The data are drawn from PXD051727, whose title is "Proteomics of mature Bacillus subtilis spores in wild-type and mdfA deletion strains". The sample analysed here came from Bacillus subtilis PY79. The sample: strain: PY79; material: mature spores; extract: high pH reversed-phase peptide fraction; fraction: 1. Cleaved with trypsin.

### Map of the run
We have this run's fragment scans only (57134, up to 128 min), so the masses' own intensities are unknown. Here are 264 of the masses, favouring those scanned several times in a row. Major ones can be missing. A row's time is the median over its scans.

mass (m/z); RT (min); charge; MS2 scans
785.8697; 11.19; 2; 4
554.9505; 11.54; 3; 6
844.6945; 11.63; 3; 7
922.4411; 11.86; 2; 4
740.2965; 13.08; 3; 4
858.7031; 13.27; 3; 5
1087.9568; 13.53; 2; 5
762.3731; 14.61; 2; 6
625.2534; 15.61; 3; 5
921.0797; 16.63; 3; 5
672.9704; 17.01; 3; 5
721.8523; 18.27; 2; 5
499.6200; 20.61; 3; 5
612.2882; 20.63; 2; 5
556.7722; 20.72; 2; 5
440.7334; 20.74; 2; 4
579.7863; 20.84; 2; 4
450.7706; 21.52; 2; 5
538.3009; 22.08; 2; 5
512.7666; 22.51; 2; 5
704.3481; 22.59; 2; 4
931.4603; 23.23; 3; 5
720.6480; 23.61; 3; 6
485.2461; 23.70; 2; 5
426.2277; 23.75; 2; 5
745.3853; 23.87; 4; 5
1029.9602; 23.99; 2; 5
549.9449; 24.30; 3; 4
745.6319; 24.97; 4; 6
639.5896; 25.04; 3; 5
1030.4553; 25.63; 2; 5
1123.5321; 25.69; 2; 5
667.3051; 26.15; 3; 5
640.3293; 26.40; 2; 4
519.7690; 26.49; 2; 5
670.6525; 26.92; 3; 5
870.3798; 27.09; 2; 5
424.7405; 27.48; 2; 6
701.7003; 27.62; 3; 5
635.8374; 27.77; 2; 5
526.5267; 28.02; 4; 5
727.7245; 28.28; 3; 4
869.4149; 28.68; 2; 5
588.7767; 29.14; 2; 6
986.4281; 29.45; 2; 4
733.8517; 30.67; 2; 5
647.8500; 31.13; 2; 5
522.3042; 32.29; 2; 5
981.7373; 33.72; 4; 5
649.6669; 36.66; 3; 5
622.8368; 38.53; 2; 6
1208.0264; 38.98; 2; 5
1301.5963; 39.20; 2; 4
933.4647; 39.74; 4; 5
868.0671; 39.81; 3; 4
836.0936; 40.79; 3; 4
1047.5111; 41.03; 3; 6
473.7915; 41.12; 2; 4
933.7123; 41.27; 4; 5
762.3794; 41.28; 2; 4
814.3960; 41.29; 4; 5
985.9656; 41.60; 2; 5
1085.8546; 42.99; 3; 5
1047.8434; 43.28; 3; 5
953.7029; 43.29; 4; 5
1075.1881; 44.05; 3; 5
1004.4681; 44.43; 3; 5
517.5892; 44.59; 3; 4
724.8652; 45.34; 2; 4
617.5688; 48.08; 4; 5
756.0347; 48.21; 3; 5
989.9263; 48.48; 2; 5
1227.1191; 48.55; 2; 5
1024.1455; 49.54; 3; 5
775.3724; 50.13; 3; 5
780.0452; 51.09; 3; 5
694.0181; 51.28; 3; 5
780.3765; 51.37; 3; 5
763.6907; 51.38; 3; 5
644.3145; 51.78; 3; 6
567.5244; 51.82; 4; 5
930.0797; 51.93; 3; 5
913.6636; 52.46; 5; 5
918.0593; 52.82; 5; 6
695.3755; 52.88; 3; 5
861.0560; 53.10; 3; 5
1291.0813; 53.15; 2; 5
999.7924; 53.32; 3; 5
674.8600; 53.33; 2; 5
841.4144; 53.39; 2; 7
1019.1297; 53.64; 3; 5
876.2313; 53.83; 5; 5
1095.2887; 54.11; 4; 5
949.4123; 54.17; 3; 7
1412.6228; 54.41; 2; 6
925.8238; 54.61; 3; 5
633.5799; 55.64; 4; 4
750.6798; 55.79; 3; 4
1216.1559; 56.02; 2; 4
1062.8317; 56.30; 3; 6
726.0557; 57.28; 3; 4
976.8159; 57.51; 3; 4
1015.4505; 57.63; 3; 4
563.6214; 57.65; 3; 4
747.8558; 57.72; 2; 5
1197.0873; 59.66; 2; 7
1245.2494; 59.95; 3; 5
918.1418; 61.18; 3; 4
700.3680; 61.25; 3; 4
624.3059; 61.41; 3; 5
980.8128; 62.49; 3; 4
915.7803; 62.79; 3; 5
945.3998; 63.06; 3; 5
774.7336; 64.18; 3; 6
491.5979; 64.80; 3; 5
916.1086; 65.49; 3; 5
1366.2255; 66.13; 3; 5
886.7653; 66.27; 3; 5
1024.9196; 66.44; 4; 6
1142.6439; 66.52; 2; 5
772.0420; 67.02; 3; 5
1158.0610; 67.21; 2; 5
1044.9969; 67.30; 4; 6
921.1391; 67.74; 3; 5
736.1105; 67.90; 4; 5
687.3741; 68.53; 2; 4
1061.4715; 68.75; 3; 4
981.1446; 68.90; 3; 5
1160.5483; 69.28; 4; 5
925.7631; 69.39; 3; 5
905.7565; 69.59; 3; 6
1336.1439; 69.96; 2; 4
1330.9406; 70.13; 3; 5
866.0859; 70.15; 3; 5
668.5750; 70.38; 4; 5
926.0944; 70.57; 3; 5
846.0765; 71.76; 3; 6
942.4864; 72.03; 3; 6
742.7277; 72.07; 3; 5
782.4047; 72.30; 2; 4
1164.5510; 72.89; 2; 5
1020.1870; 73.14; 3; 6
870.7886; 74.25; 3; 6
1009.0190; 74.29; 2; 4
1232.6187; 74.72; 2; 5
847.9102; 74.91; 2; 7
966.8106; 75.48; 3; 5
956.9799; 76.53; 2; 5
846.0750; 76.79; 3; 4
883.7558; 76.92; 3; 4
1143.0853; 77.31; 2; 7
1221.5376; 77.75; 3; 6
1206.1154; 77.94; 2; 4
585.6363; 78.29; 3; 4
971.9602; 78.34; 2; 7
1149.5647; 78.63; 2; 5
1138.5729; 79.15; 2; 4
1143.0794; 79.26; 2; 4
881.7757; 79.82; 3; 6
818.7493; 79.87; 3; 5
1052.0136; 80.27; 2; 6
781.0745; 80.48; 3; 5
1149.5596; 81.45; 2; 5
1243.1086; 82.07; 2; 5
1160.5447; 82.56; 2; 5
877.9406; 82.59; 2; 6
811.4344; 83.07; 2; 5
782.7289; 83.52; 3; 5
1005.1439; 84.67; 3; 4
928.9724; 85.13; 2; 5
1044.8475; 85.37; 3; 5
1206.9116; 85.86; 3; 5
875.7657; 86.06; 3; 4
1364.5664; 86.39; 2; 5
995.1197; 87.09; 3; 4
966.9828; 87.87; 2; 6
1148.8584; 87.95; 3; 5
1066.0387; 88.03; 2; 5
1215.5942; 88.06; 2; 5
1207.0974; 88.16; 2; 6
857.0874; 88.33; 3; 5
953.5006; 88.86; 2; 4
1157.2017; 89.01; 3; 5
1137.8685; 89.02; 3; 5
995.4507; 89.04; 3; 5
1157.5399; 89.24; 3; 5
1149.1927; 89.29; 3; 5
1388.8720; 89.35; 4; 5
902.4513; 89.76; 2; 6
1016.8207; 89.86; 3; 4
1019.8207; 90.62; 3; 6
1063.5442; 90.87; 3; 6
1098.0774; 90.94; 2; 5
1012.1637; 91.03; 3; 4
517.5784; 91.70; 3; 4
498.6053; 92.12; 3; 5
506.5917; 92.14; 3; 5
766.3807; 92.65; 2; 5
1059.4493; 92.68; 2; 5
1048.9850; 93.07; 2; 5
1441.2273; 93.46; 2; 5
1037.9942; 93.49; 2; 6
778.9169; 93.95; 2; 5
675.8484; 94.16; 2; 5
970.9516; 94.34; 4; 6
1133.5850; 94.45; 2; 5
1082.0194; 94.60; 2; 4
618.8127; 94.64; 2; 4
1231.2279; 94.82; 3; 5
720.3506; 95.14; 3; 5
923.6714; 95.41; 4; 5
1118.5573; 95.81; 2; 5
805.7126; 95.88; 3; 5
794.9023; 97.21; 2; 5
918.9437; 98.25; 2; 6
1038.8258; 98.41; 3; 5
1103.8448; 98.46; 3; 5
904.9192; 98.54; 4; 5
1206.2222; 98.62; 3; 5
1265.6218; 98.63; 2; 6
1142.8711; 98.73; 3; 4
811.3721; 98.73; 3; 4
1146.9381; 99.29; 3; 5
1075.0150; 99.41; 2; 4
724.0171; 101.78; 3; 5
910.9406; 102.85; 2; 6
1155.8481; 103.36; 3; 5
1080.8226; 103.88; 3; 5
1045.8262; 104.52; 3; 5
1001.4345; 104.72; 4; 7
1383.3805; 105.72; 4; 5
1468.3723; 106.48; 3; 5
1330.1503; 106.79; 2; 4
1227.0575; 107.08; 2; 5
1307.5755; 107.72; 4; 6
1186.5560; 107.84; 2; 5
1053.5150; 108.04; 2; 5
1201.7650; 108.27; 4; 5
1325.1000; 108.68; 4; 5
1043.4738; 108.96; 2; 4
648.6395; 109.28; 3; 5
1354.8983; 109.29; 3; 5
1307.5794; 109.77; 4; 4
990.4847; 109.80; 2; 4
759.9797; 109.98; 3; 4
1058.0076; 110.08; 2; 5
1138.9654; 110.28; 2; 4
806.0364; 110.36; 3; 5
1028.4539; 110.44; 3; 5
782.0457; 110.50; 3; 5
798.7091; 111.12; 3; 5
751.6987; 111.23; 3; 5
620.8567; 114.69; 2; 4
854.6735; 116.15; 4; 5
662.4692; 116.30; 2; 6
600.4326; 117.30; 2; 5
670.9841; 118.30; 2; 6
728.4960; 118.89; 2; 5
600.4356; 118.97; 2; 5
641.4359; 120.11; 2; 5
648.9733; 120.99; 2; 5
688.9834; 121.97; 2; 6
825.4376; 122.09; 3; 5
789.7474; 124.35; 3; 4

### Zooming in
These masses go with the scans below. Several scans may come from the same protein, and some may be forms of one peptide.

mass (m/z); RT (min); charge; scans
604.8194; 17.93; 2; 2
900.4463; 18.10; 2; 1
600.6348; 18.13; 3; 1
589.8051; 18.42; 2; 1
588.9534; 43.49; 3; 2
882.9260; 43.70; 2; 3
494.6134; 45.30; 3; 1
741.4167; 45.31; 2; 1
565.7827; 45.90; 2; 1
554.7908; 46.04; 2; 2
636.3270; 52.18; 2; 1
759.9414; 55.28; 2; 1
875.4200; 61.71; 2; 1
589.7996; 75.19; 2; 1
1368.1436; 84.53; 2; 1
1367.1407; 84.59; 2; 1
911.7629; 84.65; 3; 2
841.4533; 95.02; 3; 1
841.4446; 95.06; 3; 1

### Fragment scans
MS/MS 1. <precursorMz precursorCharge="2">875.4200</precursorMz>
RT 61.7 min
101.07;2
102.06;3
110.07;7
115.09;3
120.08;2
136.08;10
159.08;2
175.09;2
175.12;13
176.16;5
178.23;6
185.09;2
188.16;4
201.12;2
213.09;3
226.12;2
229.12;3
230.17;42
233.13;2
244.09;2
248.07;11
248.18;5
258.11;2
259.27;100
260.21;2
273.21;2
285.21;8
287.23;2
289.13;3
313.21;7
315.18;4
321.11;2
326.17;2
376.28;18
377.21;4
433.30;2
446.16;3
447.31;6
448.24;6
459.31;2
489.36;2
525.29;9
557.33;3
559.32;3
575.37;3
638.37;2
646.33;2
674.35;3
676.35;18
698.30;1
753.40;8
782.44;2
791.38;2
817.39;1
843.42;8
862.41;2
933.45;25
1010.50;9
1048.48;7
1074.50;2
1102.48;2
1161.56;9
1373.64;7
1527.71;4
Top hit: [TMT6plex]-M[Oxidation]PDLN[Deamidated]AADVEAAMR
How sure: 0.99
Alternative assignments: nothing close
Ion assignments:
m/z 230.17: intact tag
m/z 933.45: y9
m/z 676.35: y6
m/z 175.12: y1
m/z 1161.56: y11
m/z 525.29: b3-CH4SO
m/z 1010.50: b8-CH4SO
m/z 843.42: prec-CH4SO(2+)
m/z 753.40: b5-CH4SO
m/z 1373.64: b11
m/z 1048.48: y10
m/z 448.24: y4
m/z 377.21: b1
m/z 102.06: imm(E)
m/z 289.13: y2-NH3
m/z 791.38: y7
m/z 258.11: internal N[Deamidated]AA
m/z 638.37: b4-CH4SO
m/z 326.17: internal PDL
m/z 1074.50: b8
m/z 862.41: y8
m/z 817.39: b5

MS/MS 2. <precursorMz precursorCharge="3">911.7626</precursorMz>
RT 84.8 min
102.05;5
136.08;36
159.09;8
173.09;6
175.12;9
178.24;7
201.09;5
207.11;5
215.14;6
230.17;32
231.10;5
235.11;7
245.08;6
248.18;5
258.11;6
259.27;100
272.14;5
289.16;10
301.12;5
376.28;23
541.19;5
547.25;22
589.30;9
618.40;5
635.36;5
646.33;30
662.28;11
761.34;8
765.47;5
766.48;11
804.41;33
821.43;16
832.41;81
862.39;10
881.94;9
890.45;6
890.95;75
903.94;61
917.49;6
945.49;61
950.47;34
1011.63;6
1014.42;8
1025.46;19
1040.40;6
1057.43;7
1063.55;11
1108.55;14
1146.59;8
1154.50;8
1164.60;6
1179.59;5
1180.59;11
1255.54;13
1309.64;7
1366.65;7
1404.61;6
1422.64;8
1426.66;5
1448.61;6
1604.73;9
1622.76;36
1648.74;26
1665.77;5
Top hit: [TMT6plex]-TEEGWIYAEGLTEYTVDEENR
How sure: 0.99
Alternative assignments: nothing close
Ion assignments:
m/z 832.41: b5
m/z 945.49: b6
m/z 136.08: imm(Y)
m/z 804.41: a5
m/z 230.17: intact tag
m/z 646.33: b4
m/z 547.25: y4
m/z 1025.46: y8
m/z 1108.55: b7
m/z 1255.54: y10
m/z 662.28: y5
m/z 289.16: y2
m/z 862.39: y7
m/z 175.12: y1
m/z 589.30: b3
m/z 761.34: y6
m/z 1154.50: y9
m/z 159.09: imm(W)
m/z 258.11: internal AEG
m/z 917.49: a6
m/z 102.05: imm(E)
m/z 1179.59: b8
m/z 272.14: y2-NH3

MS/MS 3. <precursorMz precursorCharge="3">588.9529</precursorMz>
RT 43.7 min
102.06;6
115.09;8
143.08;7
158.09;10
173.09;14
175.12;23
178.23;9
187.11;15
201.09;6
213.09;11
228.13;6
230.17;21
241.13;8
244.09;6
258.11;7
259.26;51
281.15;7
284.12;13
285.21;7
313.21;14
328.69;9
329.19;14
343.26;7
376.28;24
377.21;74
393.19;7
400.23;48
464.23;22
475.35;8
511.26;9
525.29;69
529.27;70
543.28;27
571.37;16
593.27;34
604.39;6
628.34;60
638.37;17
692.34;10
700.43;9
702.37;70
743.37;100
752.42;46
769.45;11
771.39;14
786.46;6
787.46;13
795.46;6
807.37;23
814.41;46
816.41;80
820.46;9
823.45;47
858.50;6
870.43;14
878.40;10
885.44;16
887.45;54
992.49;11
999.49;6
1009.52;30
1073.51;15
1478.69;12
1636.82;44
Top hit: [TMT6plex]-M[Oxidation]PDLNAADVEAAM[Oxidation]R
How sure: 0.99
Alternative assignments: nothing close
Ion assignments:
m/z 743.37: y7-CH4SO
m/z 816.41: b5
m/z 377.21: b1
m/z 702.37: b4
m/z 529.27: y5-CH4SO
m/z 525.29: b3-CH4SO
m/z 628.34: y6-CH4SO
m/z 887.45: b6
m/z 400.23: y4-CH4SO
m/z 823.45: b6-CH4SO
m/z 814.41: y8-CH4SO
m/z 752.42: b5-CH4SO
m/z 593.27: y5
m/z 1009.52: b8-CH4SO
m/z 807.37: y7
m/z 175.12: y1
m/z 464.23: y4
m/z 230.17: intact tag
m/z 638.37: b4-CH4SO
m/z 885.44: y9-CH4SO
m/z 1073.51: b8
m/z 329.19: y3-CH4SO
m/z 870.43: b6-NH3
m/z 158.09: y1-NH3
m/z 692.34: y6
m/z 878.40: y8
m/z 393.19: y3
m/z 258.11: internal AAD
m/z 999.49: y10-CH4SO
m/z 102.06: imm(E)

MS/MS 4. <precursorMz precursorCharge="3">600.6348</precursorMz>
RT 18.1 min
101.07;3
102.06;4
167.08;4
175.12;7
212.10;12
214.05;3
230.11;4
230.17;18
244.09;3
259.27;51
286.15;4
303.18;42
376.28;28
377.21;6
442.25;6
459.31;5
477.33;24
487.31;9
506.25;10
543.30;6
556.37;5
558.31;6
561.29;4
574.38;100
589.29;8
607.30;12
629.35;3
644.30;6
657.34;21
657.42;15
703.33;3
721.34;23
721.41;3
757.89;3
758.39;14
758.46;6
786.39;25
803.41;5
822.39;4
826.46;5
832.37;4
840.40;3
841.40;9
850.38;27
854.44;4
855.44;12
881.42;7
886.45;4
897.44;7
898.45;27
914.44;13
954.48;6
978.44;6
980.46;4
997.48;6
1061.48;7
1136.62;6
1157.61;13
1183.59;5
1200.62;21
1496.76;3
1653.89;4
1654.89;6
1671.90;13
Top hit: [TMT6plex]-M[Oxidation]ETNEQTM[Oxidation]PTK[TMT6plex]
How sure: 0.99
Alternative assignments: nothing close
Ion assignments:
m/z 574.38: y3
m/z 376.28: y1
m/z 850.38: b5
m/z 786.39: b5-CH4SO
m/z 477.33: y2
m/z 721.34: b4
m/z 657.34: b4-CH4SO
m/z 230.17: intact tag
m/z 657.42: y4-CH4SO
m/z 914.44: b6-CH4SO
m/z 607.30: b3
m/z 506.25: b2
m/z 589.29: b3-H2O
m/z 1061.48: b7-H2O
m/z 442.25: b2-CH4SO
m/z 377.21: b1
m/z 758.46: y5-CH4SO
m/z 978.44: b6
m/z 543.30: b3-CH4SO
m/z 556.37: y3-H2O
m/z 459.31: y2-H2O
m/z 102.06: imm(E)
m/z 832.37: b5-H2O
m/z 822.39: a5
m/z 703.33: b4-H2O
m/z 101.07: imm(Q)
m/z 721.41: y4

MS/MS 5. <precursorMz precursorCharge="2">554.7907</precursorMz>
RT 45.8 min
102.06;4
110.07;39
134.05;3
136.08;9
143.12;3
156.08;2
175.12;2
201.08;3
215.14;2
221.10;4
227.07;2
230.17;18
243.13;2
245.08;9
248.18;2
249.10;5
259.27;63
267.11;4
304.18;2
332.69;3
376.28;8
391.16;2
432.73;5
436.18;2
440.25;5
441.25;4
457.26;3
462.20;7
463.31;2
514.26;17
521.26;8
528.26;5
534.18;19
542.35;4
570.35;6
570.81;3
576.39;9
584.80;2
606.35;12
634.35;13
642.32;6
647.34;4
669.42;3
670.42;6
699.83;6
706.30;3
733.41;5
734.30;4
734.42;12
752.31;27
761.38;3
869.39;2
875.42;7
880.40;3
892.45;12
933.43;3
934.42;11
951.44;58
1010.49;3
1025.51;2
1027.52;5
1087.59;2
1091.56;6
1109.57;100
Top hit: [TMT6plex]-SM[Oxidation]GIVIED
How sure: 0.90
Alternative assignments: nothing close
Ion assignments:
m/z 230.17: intact tag
m/z 634.35: b4
m/z 606.35: a4
m/z 245.08: y2-H2O
m/z 521.26: b3
m/z 570.35: b4-CH4SO
m/z 733.41: b5
m/z 102.06: imm(E)
m/z 669.42: b5-CH4SO
m/z 134.05: y1
m/z 457.26: b3-CH4SO

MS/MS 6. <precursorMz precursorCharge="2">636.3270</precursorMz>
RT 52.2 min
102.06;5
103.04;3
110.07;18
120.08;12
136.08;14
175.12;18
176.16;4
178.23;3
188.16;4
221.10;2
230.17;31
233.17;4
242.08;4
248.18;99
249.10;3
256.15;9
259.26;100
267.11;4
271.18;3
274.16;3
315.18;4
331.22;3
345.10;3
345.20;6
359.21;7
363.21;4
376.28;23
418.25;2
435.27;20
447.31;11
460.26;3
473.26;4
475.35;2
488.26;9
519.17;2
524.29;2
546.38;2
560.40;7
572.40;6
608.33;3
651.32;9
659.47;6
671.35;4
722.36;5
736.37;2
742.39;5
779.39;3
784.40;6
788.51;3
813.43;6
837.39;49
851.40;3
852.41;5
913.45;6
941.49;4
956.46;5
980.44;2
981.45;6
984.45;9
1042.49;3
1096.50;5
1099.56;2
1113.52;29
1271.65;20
Top hit: [TMT6plex]-EEYADFIR
How sure: 0.99
Alternative assignments: nothing close
Ion assignments:
m/z 837.39: b5
m/z 230.17: intact tag
m/z 435.27: y3
m/z 1271.65: prec
m/z 175.12: y1
m/z 136.08: imm(Y)
m/z 120.08: imm(F)
m/z 488.26: b2
m/z 651.32: b3
m/z 984.45: b6
m/z 359.21: b1
m/z 784.40: y6
m/z 913.45: y7
m/z 722.36: b4
m/z 956.46: a6
m/z 102.06: imm(E)
m/z 331.22: a1
m/z 271.18: y2-NH3
m/z 460.26: a2
m/z 418.25: y3-NH3

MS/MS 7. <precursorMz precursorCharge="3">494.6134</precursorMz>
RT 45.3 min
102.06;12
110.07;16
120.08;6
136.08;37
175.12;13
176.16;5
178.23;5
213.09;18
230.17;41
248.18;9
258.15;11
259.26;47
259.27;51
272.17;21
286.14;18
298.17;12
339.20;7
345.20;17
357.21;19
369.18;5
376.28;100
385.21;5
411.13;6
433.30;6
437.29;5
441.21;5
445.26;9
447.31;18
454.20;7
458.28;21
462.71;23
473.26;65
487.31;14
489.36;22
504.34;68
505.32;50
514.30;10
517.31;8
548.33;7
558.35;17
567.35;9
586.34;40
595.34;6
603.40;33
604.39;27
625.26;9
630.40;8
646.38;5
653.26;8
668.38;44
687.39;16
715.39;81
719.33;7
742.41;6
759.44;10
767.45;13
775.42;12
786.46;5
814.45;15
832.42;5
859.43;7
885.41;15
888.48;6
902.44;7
Top hit: [TMT6plex]-DQIEVYEK[TMT6plex]
How sure: 0.99
Alternative assignments: nothing close
Ion assignments:
m/z 376.28: y1
m/z 715.39: b4
m/z 473.26: b2
m/z 505.32: y2
m/z 668.38: y3
m/z 230.17: intact tag
m/z 586.34: b3
m/z 136.08: imm(Y)
m/z 558.35: a3
m/z 345.20: b1
m/z 687.39: a4
m/z 814.45: b5
m/z 487.31: y2-H2O
m/z 767.45: y4
m/z 102.06: imm(E)
m/z 445.26: a2
m/z 786.46: a5

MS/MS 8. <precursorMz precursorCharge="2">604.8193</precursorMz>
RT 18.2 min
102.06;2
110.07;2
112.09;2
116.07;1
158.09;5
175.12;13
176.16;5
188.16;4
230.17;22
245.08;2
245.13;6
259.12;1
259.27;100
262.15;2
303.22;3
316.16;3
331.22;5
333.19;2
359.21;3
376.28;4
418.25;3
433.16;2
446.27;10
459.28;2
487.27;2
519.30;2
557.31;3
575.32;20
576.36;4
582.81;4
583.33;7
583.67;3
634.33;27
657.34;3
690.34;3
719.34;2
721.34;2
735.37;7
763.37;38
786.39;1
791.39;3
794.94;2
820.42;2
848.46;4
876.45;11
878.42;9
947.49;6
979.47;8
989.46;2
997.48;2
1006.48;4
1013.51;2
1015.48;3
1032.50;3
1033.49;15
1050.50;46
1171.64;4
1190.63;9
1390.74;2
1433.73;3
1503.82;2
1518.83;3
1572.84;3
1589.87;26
Top hit: [TMT6plex]-TSTDEIASR
How sure: 0.99
Alternative assignments: nothing close
Ion assignments:
m/z 763.37: b5
m/z 634.33: b4
m/z 230.17: intact tag
m/z 575.32: y5
m/z 175.12: y1
m/z 876.45: b6
m/z 446.27: y4
m/z 878.42: y8
m/z 735.37: a5
m/z 947.49: b7
m/z 245.13: y2-NH3
m/z 331.22: b1
m/z 158.09: y1-NH3
m/z 848.46: a6
m/z 791.39: y7
m/z 316.16: y3-NH3
m/z 557.31: y5-H2O
m/z 303.22: a1
m/z 418.25: b2
m/z 690.34: y6
m/z 519.30: b3
m/z 333.19: y3
m/z 102.06: imm(E)
m/z 262.15: y2
m/z 433.16: internal STDE
m/z 112.09: imm(R-NH3)

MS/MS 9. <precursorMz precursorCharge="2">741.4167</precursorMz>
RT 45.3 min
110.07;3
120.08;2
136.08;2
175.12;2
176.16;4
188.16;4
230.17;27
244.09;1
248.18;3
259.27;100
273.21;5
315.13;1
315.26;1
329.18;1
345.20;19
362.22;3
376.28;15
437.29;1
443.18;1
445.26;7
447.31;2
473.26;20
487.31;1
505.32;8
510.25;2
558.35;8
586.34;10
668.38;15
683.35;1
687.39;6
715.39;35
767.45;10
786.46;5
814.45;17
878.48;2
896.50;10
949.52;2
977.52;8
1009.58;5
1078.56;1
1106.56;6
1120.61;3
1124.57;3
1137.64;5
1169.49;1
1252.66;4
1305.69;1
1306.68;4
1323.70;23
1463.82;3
The same neutral mass as scan 7, at another charge and at about the same time. Shared peaks include that scan's b2, b3, b4, b5, y1, y2, y3 and y4.
Top hit: [TMT6plex]-DQIEVYEK[TMT6plex]
How sure: 0.99
Alternative assignments: nothing close
Ion assignments:
m/z 715.39: b4
m/z 230.17: intact tag
m/z 473.26: b2
m/z 345.20: b1
m/z 814.45: b5
m/z 376.28: y1
m/z 668.38: y3
m/z 586.34: b3
m/z 896.50: y5
m/z 767.45: y4
m/z 977.52: b6
m/z 505.32: y2
m/z 558.35: a3
m/z 445.26: a2
m/z 1106.56: b7
m/z 687.39: a4
m/z 1009.58: y6
m/z 1137.64: y7
m/z 786.46: a5
m/z 1120.61: y7-NH3
m/z 136.08: imm(Y)
m/z 949.52: a6
m/z 878.48: y5-H2O
m/z 1078.56: a7
m/z 487.31: y2-H2O

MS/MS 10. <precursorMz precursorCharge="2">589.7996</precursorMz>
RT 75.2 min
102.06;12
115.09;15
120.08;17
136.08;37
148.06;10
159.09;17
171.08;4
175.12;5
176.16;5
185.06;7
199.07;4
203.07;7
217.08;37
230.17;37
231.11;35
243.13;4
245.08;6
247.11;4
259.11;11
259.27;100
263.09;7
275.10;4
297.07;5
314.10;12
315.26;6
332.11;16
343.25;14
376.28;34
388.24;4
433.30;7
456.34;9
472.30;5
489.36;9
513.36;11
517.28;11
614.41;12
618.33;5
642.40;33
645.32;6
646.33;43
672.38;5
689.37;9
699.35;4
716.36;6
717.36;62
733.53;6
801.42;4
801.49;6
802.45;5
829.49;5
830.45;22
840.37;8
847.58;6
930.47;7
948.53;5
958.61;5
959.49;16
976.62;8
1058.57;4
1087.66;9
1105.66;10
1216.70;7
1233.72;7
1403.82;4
Top hit: [TMT6plex]-LLGEWSDE picked at isotope +1
How sure: 0.80
Alternative assignments: nothing close
Ion assignments:
m/z 230.17: intact tag
m/z 642.40: b4
m/z 159.09: imm(W)
m/z 332.11: y3-H2O
m/z 343.25: b1
m/z 102.06: imm(E)
m/z 614.41: a4
m/z 513.36: b3
m/z 148.06: y1
m/z 456.34: b2
m/z 263.09: y2
m/z 245.08: y2-H2O
m/z 315.26: a1

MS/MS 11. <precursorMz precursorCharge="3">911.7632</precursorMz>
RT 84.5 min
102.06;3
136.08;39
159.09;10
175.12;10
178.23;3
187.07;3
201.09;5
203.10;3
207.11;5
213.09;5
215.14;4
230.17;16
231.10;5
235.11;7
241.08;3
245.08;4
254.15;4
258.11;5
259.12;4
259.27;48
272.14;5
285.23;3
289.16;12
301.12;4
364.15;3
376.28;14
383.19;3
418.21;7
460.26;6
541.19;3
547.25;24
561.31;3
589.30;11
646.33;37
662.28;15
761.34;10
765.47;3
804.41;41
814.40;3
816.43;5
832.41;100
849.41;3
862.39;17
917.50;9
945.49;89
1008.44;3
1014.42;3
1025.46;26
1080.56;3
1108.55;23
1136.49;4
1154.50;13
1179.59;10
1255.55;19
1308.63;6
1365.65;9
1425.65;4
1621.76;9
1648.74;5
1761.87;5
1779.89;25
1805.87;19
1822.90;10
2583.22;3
The same precursor as scan 2 and at about the same time. Recurring here: that scan's y2, y4, y5, y6, y7, y8, y9 and y10.
Top hit: [TMT6plex]-TEEGWIYAEGLTEYTVDEENR
How sure: 0.99
Alternative assignments: nothing close
Ion assignments:
m/z 832.41: b5
m/z 945.49: b6
m/z 804.41: a5
m/z 136.08: imm(Y)
m/z 646.33: b4
m/z 1025.46: y8
m/z 547.25: y4
m/z 1108.55: b7
m/z 1255.55: y10
m/z 862.39: y7
m/z 230.17: intact tag
m/z 662.28: y5
m/z 1154.50: y9
m/z 289.16: y2
m/z 589.30: b3
m/z 175.12: y1
m/z 1179.59: b8
m/z 159.09: imm(W)
m/z 761.34: y6
m/z 917.50: a6
m/z 1365.65: b10
m/z 418.21: y3
m/z 235.11: internal YA
m/z 1308.63: b9
m/z 460.26: b2
m/z 258.11: internal AEG
m/z 207.11: internal YA-CO
m/z 201.09: internal AE
m/z 272.14: y2-NH3
m/z 231.10: internal TE
m/z 213.09: internal TE-H2O
m/z 215.14: internal LT
m/z 245.08: internal DE
m/z 1136.49: y9-H2O
m/z 1425.65: y12
m/z 1080.56: a7
m/z 203.10: internal TE-CO
m/z 364.15: internal YAE
m/z 187.07: internal EG
m/z 561.31: a3
m/z 814.40: b5-H2O
m/z 1008.44: y8-NH3
m/z 102.06: imm(E)

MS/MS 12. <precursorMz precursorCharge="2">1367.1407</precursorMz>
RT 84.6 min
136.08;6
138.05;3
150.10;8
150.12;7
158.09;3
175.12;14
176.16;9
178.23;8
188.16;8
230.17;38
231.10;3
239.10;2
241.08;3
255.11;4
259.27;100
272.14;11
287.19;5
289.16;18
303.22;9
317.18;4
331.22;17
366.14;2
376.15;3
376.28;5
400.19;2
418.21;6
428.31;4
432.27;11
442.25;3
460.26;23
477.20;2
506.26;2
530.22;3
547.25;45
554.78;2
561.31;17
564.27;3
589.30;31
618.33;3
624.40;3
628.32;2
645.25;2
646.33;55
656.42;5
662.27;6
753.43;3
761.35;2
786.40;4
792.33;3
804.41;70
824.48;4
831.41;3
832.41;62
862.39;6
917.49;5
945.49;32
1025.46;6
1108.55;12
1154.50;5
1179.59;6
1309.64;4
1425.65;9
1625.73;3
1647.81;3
Same neutral mass as scan 2, at another charge and at about the same time. Shared peaks include that scan's y1, y2, y4, y5, y6, y7, y8 and y9.
Top hit: [TMT6plex]-TEEGWIYAEGLTEYTVDEENR
How sure: 0.99
Alternative assignments: nothing close
Ion assignments:
m/z 804.41: a5
m/z 832.41: b5
m/z 646.33: b4
m/z 547.25: y4
m/z 230.17: intact tag
m/z 945.49: b6
m/z 589.30: b3
m/z 460.26: b2
m/z 289.16: y2
m/z 561.31: a3
m/z 331.22: b1
m/z 175.12: y1
m/z 1108.55: b7
m/z 272.14: y2-NH3
m/z 432.27: a2
m/z 303.22: a1
m/z 1425.65: y12
m/z 418.21: y3
m/z 1179.59: b8
m/z 136.08: imm(Y)
m/z 862.39: y7
m/z 1025.46: y8
m/z 662.27: y5
m/z 917.49: a6
m/z 1154.50: y9
m/z 231.10: internal TE
m/z 1625.73: y14
m/z 158.09: y1-NH3
m/z 442.25: b2-H2O
m/z 530.22: y4-NH3
m/z 618.33: a4
m/z 761.35: y6
m/z 628.32: b4-H2O
m/z 400.19: y3-H2O
m/z 645.25: y5-NH3

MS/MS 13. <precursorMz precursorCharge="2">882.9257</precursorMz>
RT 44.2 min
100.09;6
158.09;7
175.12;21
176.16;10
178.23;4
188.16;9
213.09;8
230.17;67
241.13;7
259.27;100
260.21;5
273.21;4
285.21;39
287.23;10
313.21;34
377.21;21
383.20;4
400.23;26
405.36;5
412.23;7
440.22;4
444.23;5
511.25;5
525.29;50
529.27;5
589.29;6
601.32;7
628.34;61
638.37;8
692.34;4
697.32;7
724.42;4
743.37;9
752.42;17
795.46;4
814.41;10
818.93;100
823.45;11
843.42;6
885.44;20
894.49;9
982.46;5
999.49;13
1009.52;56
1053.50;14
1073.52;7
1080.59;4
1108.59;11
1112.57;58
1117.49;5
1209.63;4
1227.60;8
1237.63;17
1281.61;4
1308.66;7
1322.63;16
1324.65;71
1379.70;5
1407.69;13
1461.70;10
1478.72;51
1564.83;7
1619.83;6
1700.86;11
Same neutral mass as scan 3, in a different charge state and at about the same time. Shared peaks include that scan's b1, b8, y1 and y6.
Top hit: [TMT6plex]-M[Oxidation]PDLNAADVEAAM[Oxidation]R
How sure: 0.90
Alternative assignments: nothing close
Ion assignments:
m/z 1324.65: y13-CH4SO
m/z 230.17: intact tag
m/z 628.34: y6-CH4SO
m/z 1112.57: y11-CH4SO
m/z 1009.52: b8-CH4SO
m/z 525.29: b3-CH4SO
m/z 400.23: y4-CH4SO
m/z 377.21: b1
m/z 175.12: y1
m/z 885.44: y9-CH4SO
m/z 752.42: b5-CH4SO
m/z 1237.63: b10-CH4SO
m/z 999.49: y10-CH4SO
m/z 1108.59: b9-CH4SO
m/z 823.45: b6-CH4SO
m/z 814.41: y8-CH4SO
m/z 894.49: b7-CH4SO
m/z 743.37: y7-CH4SO
m/z 638.37: b4-CH4SO
m/z 1227.60: y12-CH4SO
m/z 1073.52: b8
m/z 1308.66: b11-CH4SO
m/z 158.09: y1-NH3
m/z 589.29: b3
m/z 1379.70: b12-CH4SO
m/z 529.27: y5-CH4SO
m/z 692.34: y6

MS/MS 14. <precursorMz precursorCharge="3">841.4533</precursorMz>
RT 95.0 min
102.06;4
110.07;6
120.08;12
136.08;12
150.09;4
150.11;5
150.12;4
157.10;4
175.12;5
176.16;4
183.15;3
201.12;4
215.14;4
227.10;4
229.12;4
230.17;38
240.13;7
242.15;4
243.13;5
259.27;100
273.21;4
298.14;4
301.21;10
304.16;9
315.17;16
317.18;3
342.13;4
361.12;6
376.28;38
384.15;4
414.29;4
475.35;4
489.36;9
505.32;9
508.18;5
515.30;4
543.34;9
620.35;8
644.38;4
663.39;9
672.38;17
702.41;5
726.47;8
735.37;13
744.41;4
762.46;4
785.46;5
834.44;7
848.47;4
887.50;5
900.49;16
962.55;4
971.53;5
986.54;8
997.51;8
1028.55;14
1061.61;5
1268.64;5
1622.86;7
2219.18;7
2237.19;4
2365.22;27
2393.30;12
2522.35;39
Top hit: [TMT6plex]-ALEEIDAGLLSFEK[TMT6plex]EDRE
How sure: 0.99
Alternative assignments: nothing close
Ion assignments:
m/z 2522.35: prec
m/z 230.17: intact tag
m/z 672.38: b4
m/z 900.49: b6
m/z 1028.55: b8
m/z 120.08: imm(F)
m/z 301.21: b1
m/z 304.16: y2
m/z 543.34: b3
m/z 1622.86: y12
m/z 2219.18: b16
m/z 785.46: b5
m/z 971.53: b7
m/z 1268.64: y8
m/z 414.29: b2
m/z 102.06: imm(E)
m/z 644.38: a4
m/z 273.21: a1

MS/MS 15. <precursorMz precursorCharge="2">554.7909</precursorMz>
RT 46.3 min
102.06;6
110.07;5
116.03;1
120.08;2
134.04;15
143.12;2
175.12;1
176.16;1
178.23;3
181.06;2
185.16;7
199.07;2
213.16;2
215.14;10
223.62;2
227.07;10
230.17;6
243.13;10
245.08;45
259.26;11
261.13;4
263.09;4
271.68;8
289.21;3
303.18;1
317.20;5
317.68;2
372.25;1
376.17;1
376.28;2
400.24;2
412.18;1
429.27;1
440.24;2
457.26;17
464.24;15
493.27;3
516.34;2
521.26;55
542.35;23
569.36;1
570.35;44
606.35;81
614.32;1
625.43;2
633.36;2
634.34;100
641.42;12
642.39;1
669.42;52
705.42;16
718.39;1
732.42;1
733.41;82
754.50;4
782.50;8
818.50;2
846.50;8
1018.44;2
Same precursor as scan 5. Recurring here: that scan's b3, b4, b5 and y1.
Top hit: [TMT6plex]-SM[Oxidation]GIVIED
How sure: 0.99
Alternative assignments: nothing close
Ion assignments:
m/z 634.34: b4
m/z 733.41: b5
m/z 606.35: a4
m/z 521.26: b3
m/z 669.42: b5-CH4SO
m/z 245.08: y2-H2O
m/z 570.35: b4-CH4SO
m/z 457.26: b3-CH4SO
m/z 705.42: a5
m/z 134.04: y1
m/z 464.24: b2
m/z 215.14: internal IE-CO
m/z 243.13: internal IE
m/z 782.50: b6-CH4SO
m/z 846.50: b6
m/z 185.16: internal IV-CO
m/z 230.17: intact tag
m/z 102.06: imm(E)
m/z 317.20: b1
m/z 263.09: y2
m/z 493.27: a3
m/z 289.21: a1
m/z 213.16: internal IV
m/z 818.50: a6
m/z 400.24: b2-CH4SO
m/z 116.03: y1-H2O
m/z 376.17: y3

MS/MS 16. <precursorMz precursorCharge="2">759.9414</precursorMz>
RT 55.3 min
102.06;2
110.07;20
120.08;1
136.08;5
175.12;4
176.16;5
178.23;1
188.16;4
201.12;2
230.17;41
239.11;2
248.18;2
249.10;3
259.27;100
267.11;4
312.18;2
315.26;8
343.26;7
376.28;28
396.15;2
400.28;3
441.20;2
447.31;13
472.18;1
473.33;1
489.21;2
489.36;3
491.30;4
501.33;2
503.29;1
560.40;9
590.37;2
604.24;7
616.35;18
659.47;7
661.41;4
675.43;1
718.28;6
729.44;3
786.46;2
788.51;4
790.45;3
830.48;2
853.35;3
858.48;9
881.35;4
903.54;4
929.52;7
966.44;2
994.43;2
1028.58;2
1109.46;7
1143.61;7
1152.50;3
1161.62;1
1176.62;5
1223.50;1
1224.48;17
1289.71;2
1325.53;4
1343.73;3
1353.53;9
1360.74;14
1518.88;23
Top hit: [TMT6plex]-IGTDIEAVDK[TMT6plex]
How sure: 0.99
Alternative assignments: nothing close
Ion assignments:
m/z 230.17: intact tag
m/z 376.28: y1
m/z 1518.88: prec
m/z 616.35: b4
m/z 858.48: b6
m/z 315.26: a1
m/z 929.52: b7
m/z 1143.61: b9
m/z 343.26: b1
m/z 1176.62: y9
m/z 903.54: y6
m/z 661.41: y4
m/z 491.30: y2
m/z 790.45: y5
m/z 729.44: b5
m/z 400.28: b2
m/z 1028.58: b8
m/z 590.37: y3
m/z 501.33: b3
m/z 102.06: imm(E)
m/z 830.48: a6
m/z 473.33: a3

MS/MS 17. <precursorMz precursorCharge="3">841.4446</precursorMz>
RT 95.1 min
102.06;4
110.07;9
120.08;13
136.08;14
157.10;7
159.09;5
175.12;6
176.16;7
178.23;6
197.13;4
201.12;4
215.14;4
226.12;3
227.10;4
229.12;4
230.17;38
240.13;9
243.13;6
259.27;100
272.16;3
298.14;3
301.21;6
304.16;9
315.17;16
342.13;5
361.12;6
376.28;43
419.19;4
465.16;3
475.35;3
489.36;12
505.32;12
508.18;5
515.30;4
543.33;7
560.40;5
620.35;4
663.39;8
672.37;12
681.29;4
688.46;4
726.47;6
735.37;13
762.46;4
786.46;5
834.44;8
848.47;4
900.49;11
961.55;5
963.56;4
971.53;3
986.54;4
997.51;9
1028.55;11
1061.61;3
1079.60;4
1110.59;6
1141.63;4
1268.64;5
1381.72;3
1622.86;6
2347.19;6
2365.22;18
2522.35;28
Same precursor as scan 14 and at about the same time. Recurring here: scan 14's b3, b4, b6, b7, b8, y2, y8 and y12.
Top hit: [TMT6plex]-ALEEIDAGLLSFEK[TMT6plex]EDRE
How sure: 0.90
Alternative assignments: nothing close
Ion assignments:
m/z 230.17: intact tag
m/z 2522.35: prec
m/z 120.08: imm(F)
m/z 672.37: b4
m/z 900.49: b6
m/z 1028.55: b8
m/z 304.16: y2
m/z 543.33: b3
m/z 1622.86: y12
m/z 301.21: b1
m/z 1268.64: y8
m/z 102.06: imm(E)
m/z 1141.63: b9
m/z 419.19: y3
m/z 1381.72: y9
m/z 971.53: b7

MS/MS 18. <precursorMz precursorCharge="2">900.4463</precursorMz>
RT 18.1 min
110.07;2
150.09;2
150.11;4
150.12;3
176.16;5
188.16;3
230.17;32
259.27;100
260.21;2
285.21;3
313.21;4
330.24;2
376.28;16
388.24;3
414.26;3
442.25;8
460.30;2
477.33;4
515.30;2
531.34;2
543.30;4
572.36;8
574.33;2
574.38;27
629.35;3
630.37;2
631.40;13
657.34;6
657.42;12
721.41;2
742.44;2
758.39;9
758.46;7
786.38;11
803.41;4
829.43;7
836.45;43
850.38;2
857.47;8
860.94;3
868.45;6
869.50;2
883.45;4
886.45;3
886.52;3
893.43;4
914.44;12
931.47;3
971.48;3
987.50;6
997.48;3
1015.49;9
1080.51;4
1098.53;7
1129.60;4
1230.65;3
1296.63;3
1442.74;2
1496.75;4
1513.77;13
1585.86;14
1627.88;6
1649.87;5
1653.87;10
Same neutral mass as scan 4, in a different charge state and at about the same time. The peaks in common include scan 4's b5, y1, y2, y3 and y4.
Top hit: [TMT6plex]-M[Oxidation]ETNEQTM[Oxidation]PTK[TMT6plex]
How sure: 0.90
Alternative assignments: nothing close
Ion assignments:
m/z 230.17: intact tag
m/z 574.38: y3
m/z 376.28: y1
m/z 914.44: b6-CH4SO
m/z 657.42: y4-CH4SO
m/z 786.38: b5-CH4SO
m/z 1015.49: b7-CH4SO
m/z 442.25: b2-CH4SO
m/z 758.46: y5-CH4SO
m/z 657.34: b4-CH4SO
m/z 868.45: prec-CH4SO(2+)
m/z 477.33: y2
m/z 543.30: b3-CH4SO
m/z 1129.60: y8-CH4SO
m/z 1230.65: y9-CH4SO
m/z 886.52: y6-CH4SO
m/z 850.38: b5
m/z 721.41: y4
m/z 460.30: y2-NH3

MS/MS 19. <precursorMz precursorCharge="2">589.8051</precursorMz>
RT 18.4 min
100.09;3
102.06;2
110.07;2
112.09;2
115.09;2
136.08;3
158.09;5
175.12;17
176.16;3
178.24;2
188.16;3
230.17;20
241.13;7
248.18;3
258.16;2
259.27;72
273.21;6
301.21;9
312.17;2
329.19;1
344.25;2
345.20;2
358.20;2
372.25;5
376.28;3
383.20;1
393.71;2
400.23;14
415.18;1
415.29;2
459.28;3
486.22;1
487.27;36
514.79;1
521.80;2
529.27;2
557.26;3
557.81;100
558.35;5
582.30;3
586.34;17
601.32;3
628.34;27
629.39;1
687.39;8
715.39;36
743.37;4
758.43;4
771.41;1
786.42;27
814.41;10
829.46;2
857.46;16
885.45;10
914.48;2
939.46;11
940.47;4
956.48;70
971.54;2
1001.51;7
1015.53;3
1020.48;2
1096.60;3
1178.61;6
Against scan 3, this peptide measures about 586.24 Da lighter. The peaks in common include scan 3's y1. Moved by the same mass: scan 3's b6 to 301.21 (b1 here), b8 to 487.27 (b3 here).
Top hit: [TMT6plex]-AADVEAAM[Oxidation]R
How sure: 0.99
Alternative assignments: nothing close
Ion assignments:
m/z 557.81: prec-CH4SO(2+)
m/z 715.39: b5
m/z 487.27: b3
m/z 628.34: y6-CH4SO
m/z 786.42: b6
m/z 230.17: intact tag
m/z 586.34: b4
m/z 175.12: y1
m/z 857.46: b7
m/z 400.23: y4-CH4SO
m/z 814.41: y8-CH4SO
m/z 301.21: b1
m/z 687.39: a5
m/z 1178.61: prec
m/z 273.21: a1
m/z 158.09: y1-NH3
m/z 558.35: a4
m/z 372.25: b2
m/z 743.37: y7-CH4SO
m/z 758.43: a6
m/z 459.28: a3
m/z 829.46: a7
m/z 258.16: y2-CH4SO
m/z 344.25: a2
m/z 112.09: imm(R-NH3)
m/z 529.27: y5-CH4SO
m/z 102.06: imm(E)
m/z 329.19: y3-CH4SO
m/z 415.18: internal ADVE

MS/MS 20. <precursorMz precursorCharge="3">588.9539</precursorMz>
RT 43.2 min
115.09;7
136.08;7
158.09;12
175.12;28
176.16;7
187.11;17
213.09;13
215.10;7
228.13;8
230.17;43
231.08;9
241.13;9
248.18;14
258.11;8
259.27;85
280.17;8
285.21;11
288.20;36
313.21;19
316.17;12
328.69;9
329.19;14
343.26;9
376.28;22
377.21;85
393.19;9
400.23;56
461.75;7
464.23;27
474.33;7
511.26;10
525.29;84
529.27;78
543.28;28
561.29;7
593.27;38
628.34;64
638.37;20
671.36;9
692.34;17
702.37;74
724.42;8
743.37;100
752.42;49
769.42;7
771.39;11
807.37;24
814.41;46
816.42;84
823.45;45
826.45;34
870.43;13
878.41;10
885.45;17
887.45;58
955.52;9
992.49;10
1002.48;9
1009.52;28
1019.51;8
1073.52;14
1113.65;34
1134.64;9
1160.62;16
The same precursor as scan 3. The peaks in common include that scan's b8, y1, y3, y4, y5, y6, y7 and y8.
Top hit: [TMT6plex]-M[Oxidation]PDLNAADVEAAM[Oxidation]R
How sure: 0.99
Alternative assignments: nothing close
Ion assignments:
m/z 743.37: y7-CH4SO
m/z 377.21: b1
m/z 816.42: b5
m/z 525.29: b3-CH4SO
m/z 529.27: y5-CH4SO
m/z 702.37: b4
m/z 628.34: y6-CH4SO
m/z 887.45: b6
m/z 400.23: y4-CH4SO
m/z 752.42: b5-CH4SO
m/z 814.41: y8-CH4SO
m/z 823.45: b6-CH4SO
m/z 230.17: intact tag
m/z 593.27: y5
m/z 1009.52: b8-CH4SO
m/z 175.12: y1
m/z 464.23: y4
m/z 807.37: y7
m/z 638.37: b4-CH4SO
m/z 885.45: y9-CH4SO
m/z 692.34: y6
m/z 1073.52: b8
m/z 329.19: y3-CH4SO
m/z 870.43: b6-NH3
m/z 158.09: y1-NH3
m/z 878.41: y8
m/z 393.19: y3
m/z 258.11: internal AAD
m/z 561.29: a3

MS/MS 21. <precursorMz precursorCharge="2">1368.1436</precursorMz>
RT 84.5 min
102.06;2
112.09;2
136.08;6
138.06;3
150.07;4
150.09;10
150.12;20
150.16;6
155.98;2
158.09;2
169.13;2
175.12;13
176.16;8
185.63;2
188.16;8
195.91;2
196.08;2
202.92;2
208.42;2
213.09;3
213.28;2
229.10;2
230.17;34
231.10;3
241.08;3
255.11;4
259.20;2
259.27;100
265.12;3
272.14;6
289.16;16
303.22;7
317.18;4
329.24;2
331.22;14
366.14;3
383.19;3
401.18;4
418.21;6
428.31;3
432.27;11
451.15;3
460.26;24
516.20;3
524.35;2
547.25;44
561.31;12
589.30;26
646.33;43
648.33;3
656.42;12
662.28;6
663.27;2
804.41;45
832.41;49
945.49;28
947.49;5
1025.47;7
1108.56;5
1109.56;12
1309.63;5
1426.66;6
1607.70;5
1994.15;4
Top hit: [TMT6plex]-TEEGWIYAEGLTEYTVDEENR picked at isotope +2
How sure: 0.99
Alternative assignments: nothing close
Ion assignments:
m/z 832.41: b5
m/z 804.41: a5
m/z 547.25: y4
m/z 646.33: b4
m/z 230.17: intact tag
m/z 945.49: b6
m/z 589.30: b3
m/z 460.26: b2
m/z 289.16: y2
m/z 331.22: b1
m/z 175.12: y1
m/z 561.31: a3
m/z 1109.56: b7 13C
m/z 432.27: a2
m/z 303.22: a1
m/z 272.14: y2-NH3
m/z 662.28: y5
m/z 418.21: y3
m/z 136.08: imm(Y)
m/z 1108.56: b7
m/z 401.18: y3-NH3
m/z 231.10: internal TE
m/z 213.09: internal TE-H2O
m/z 265.12: internal YT
m/z 112.09: imm(R-NH3)
m/z 158.09: y1-NH3
m/z 102.06: imm(E)

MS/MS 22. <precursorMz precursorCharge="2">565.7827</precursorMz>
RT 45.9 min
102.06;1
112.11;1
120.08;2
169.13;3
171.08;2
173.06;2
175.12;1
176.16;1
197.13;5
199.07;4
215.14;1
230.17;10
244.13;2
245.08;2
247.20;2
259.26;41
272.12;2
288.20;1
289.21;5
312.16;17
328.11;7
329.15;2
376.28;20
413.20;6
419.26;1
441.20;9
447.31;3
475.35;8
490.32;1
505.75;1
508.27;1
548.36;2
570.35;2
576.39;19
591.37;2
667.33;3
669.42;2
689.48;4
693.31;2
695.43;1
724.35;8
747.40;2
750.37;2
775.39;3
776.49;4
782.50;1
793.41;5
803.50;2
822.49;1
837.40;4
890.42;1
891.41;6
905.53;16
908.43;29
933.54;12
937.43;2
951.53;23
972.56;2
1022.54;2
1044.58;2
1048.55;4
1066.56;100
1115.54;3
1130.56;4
Top hit: no peptide assigned

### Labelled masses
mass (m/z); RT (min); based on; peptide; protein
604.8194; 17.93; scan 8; [TMT6plex]-TSTDEIASR; valS
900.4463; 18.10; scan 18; [TMT6plex]-M[Oxidation]ETNEQTM[Oxidation]PTK[TMT6plex]; valS
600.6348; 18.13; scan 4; [TMT6plex]-M[Oxidation]ETNEQTM[Oxidation]PTK[TMT6plex]; valS
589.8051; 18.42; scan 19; [TMT6plex]-AADVEAAM[Oxidation]R; rplK
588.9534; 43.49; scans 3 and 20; [TMT6plex]-M[Oxidation]PDLNAADVEAAM[Oxidation]R; rplK
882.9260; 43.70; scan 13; [TMT6plex]-M[Oxidation]PDLNAADVEAAM[Oxidation]R; rplK
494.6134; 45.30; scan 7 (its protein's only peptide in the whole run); [TMT6plex]-DQIEVYEK[TMT6plex]; ynfE (rests on one peptide)
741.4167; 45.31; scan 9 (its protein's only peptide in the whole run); [TMT6plex]-DQIEVYEK[TMT6plex]; ynfE (rests on one peptide)
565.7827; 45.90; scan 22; no label; -
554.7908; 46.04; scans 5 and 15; [TMT6plex]-SM[Oxidation]GIVIED; rplK
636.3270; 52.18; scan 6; [TMT6plex]-EEYADFIR; valS
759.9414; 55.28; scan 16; [TMT6plex]-IGTDIEAVDK[TMT6plex]; valS
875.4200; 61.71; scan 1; [TMT6plex]-M[Oxidation]PDLN[Deamidated]AADVEAAMR; rplK
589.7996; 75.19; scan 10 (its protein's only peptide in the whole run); [TMT6plex]-LLGEWSDE picked at isotope +1 (uncertain); skfE, if the peptide is right (rests on one peptide)
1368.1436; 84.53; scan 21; [TMT6plex]-TEEGWIYAEGLTEYTVDEENR picked at isotope +2; yojF
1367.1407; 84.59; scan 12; [TMT6plex]-TEEGWIYAEGLTEYTVDEENR; yojF
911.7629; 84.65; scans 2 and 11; [TMT6plex]-TEEGWIYAEGLTEYTVDEENR; yojF
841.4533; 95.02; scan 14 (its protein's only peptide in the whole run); [TMT6plex]-ALEEIDAGLLSFEK[TMT6plex]EDRE; rpoZ (rests on one peptide)
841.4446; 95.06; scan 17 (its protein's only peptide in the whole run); [TMT6plex]-ALEEIDAGLLSFEK[TMT6plex]EDRE; rpoZ (rests on one peptide)

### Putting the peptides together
- Scans 1, 3, 5, 13, 15, 19 and 20: 3 peptides of Large ribosomal subunit protein uL11 (rplK, Q06796). These scans cover residues 113-126 and 134-141 of its 141 residues.
- Scans 4, 6, 8, 16 and 18: 4 peptides of Valine--tRNA ligase (valS, Q05873). These scans cover residues 1-11, 125-132, 758-766 and 785-794 of its 880 residues.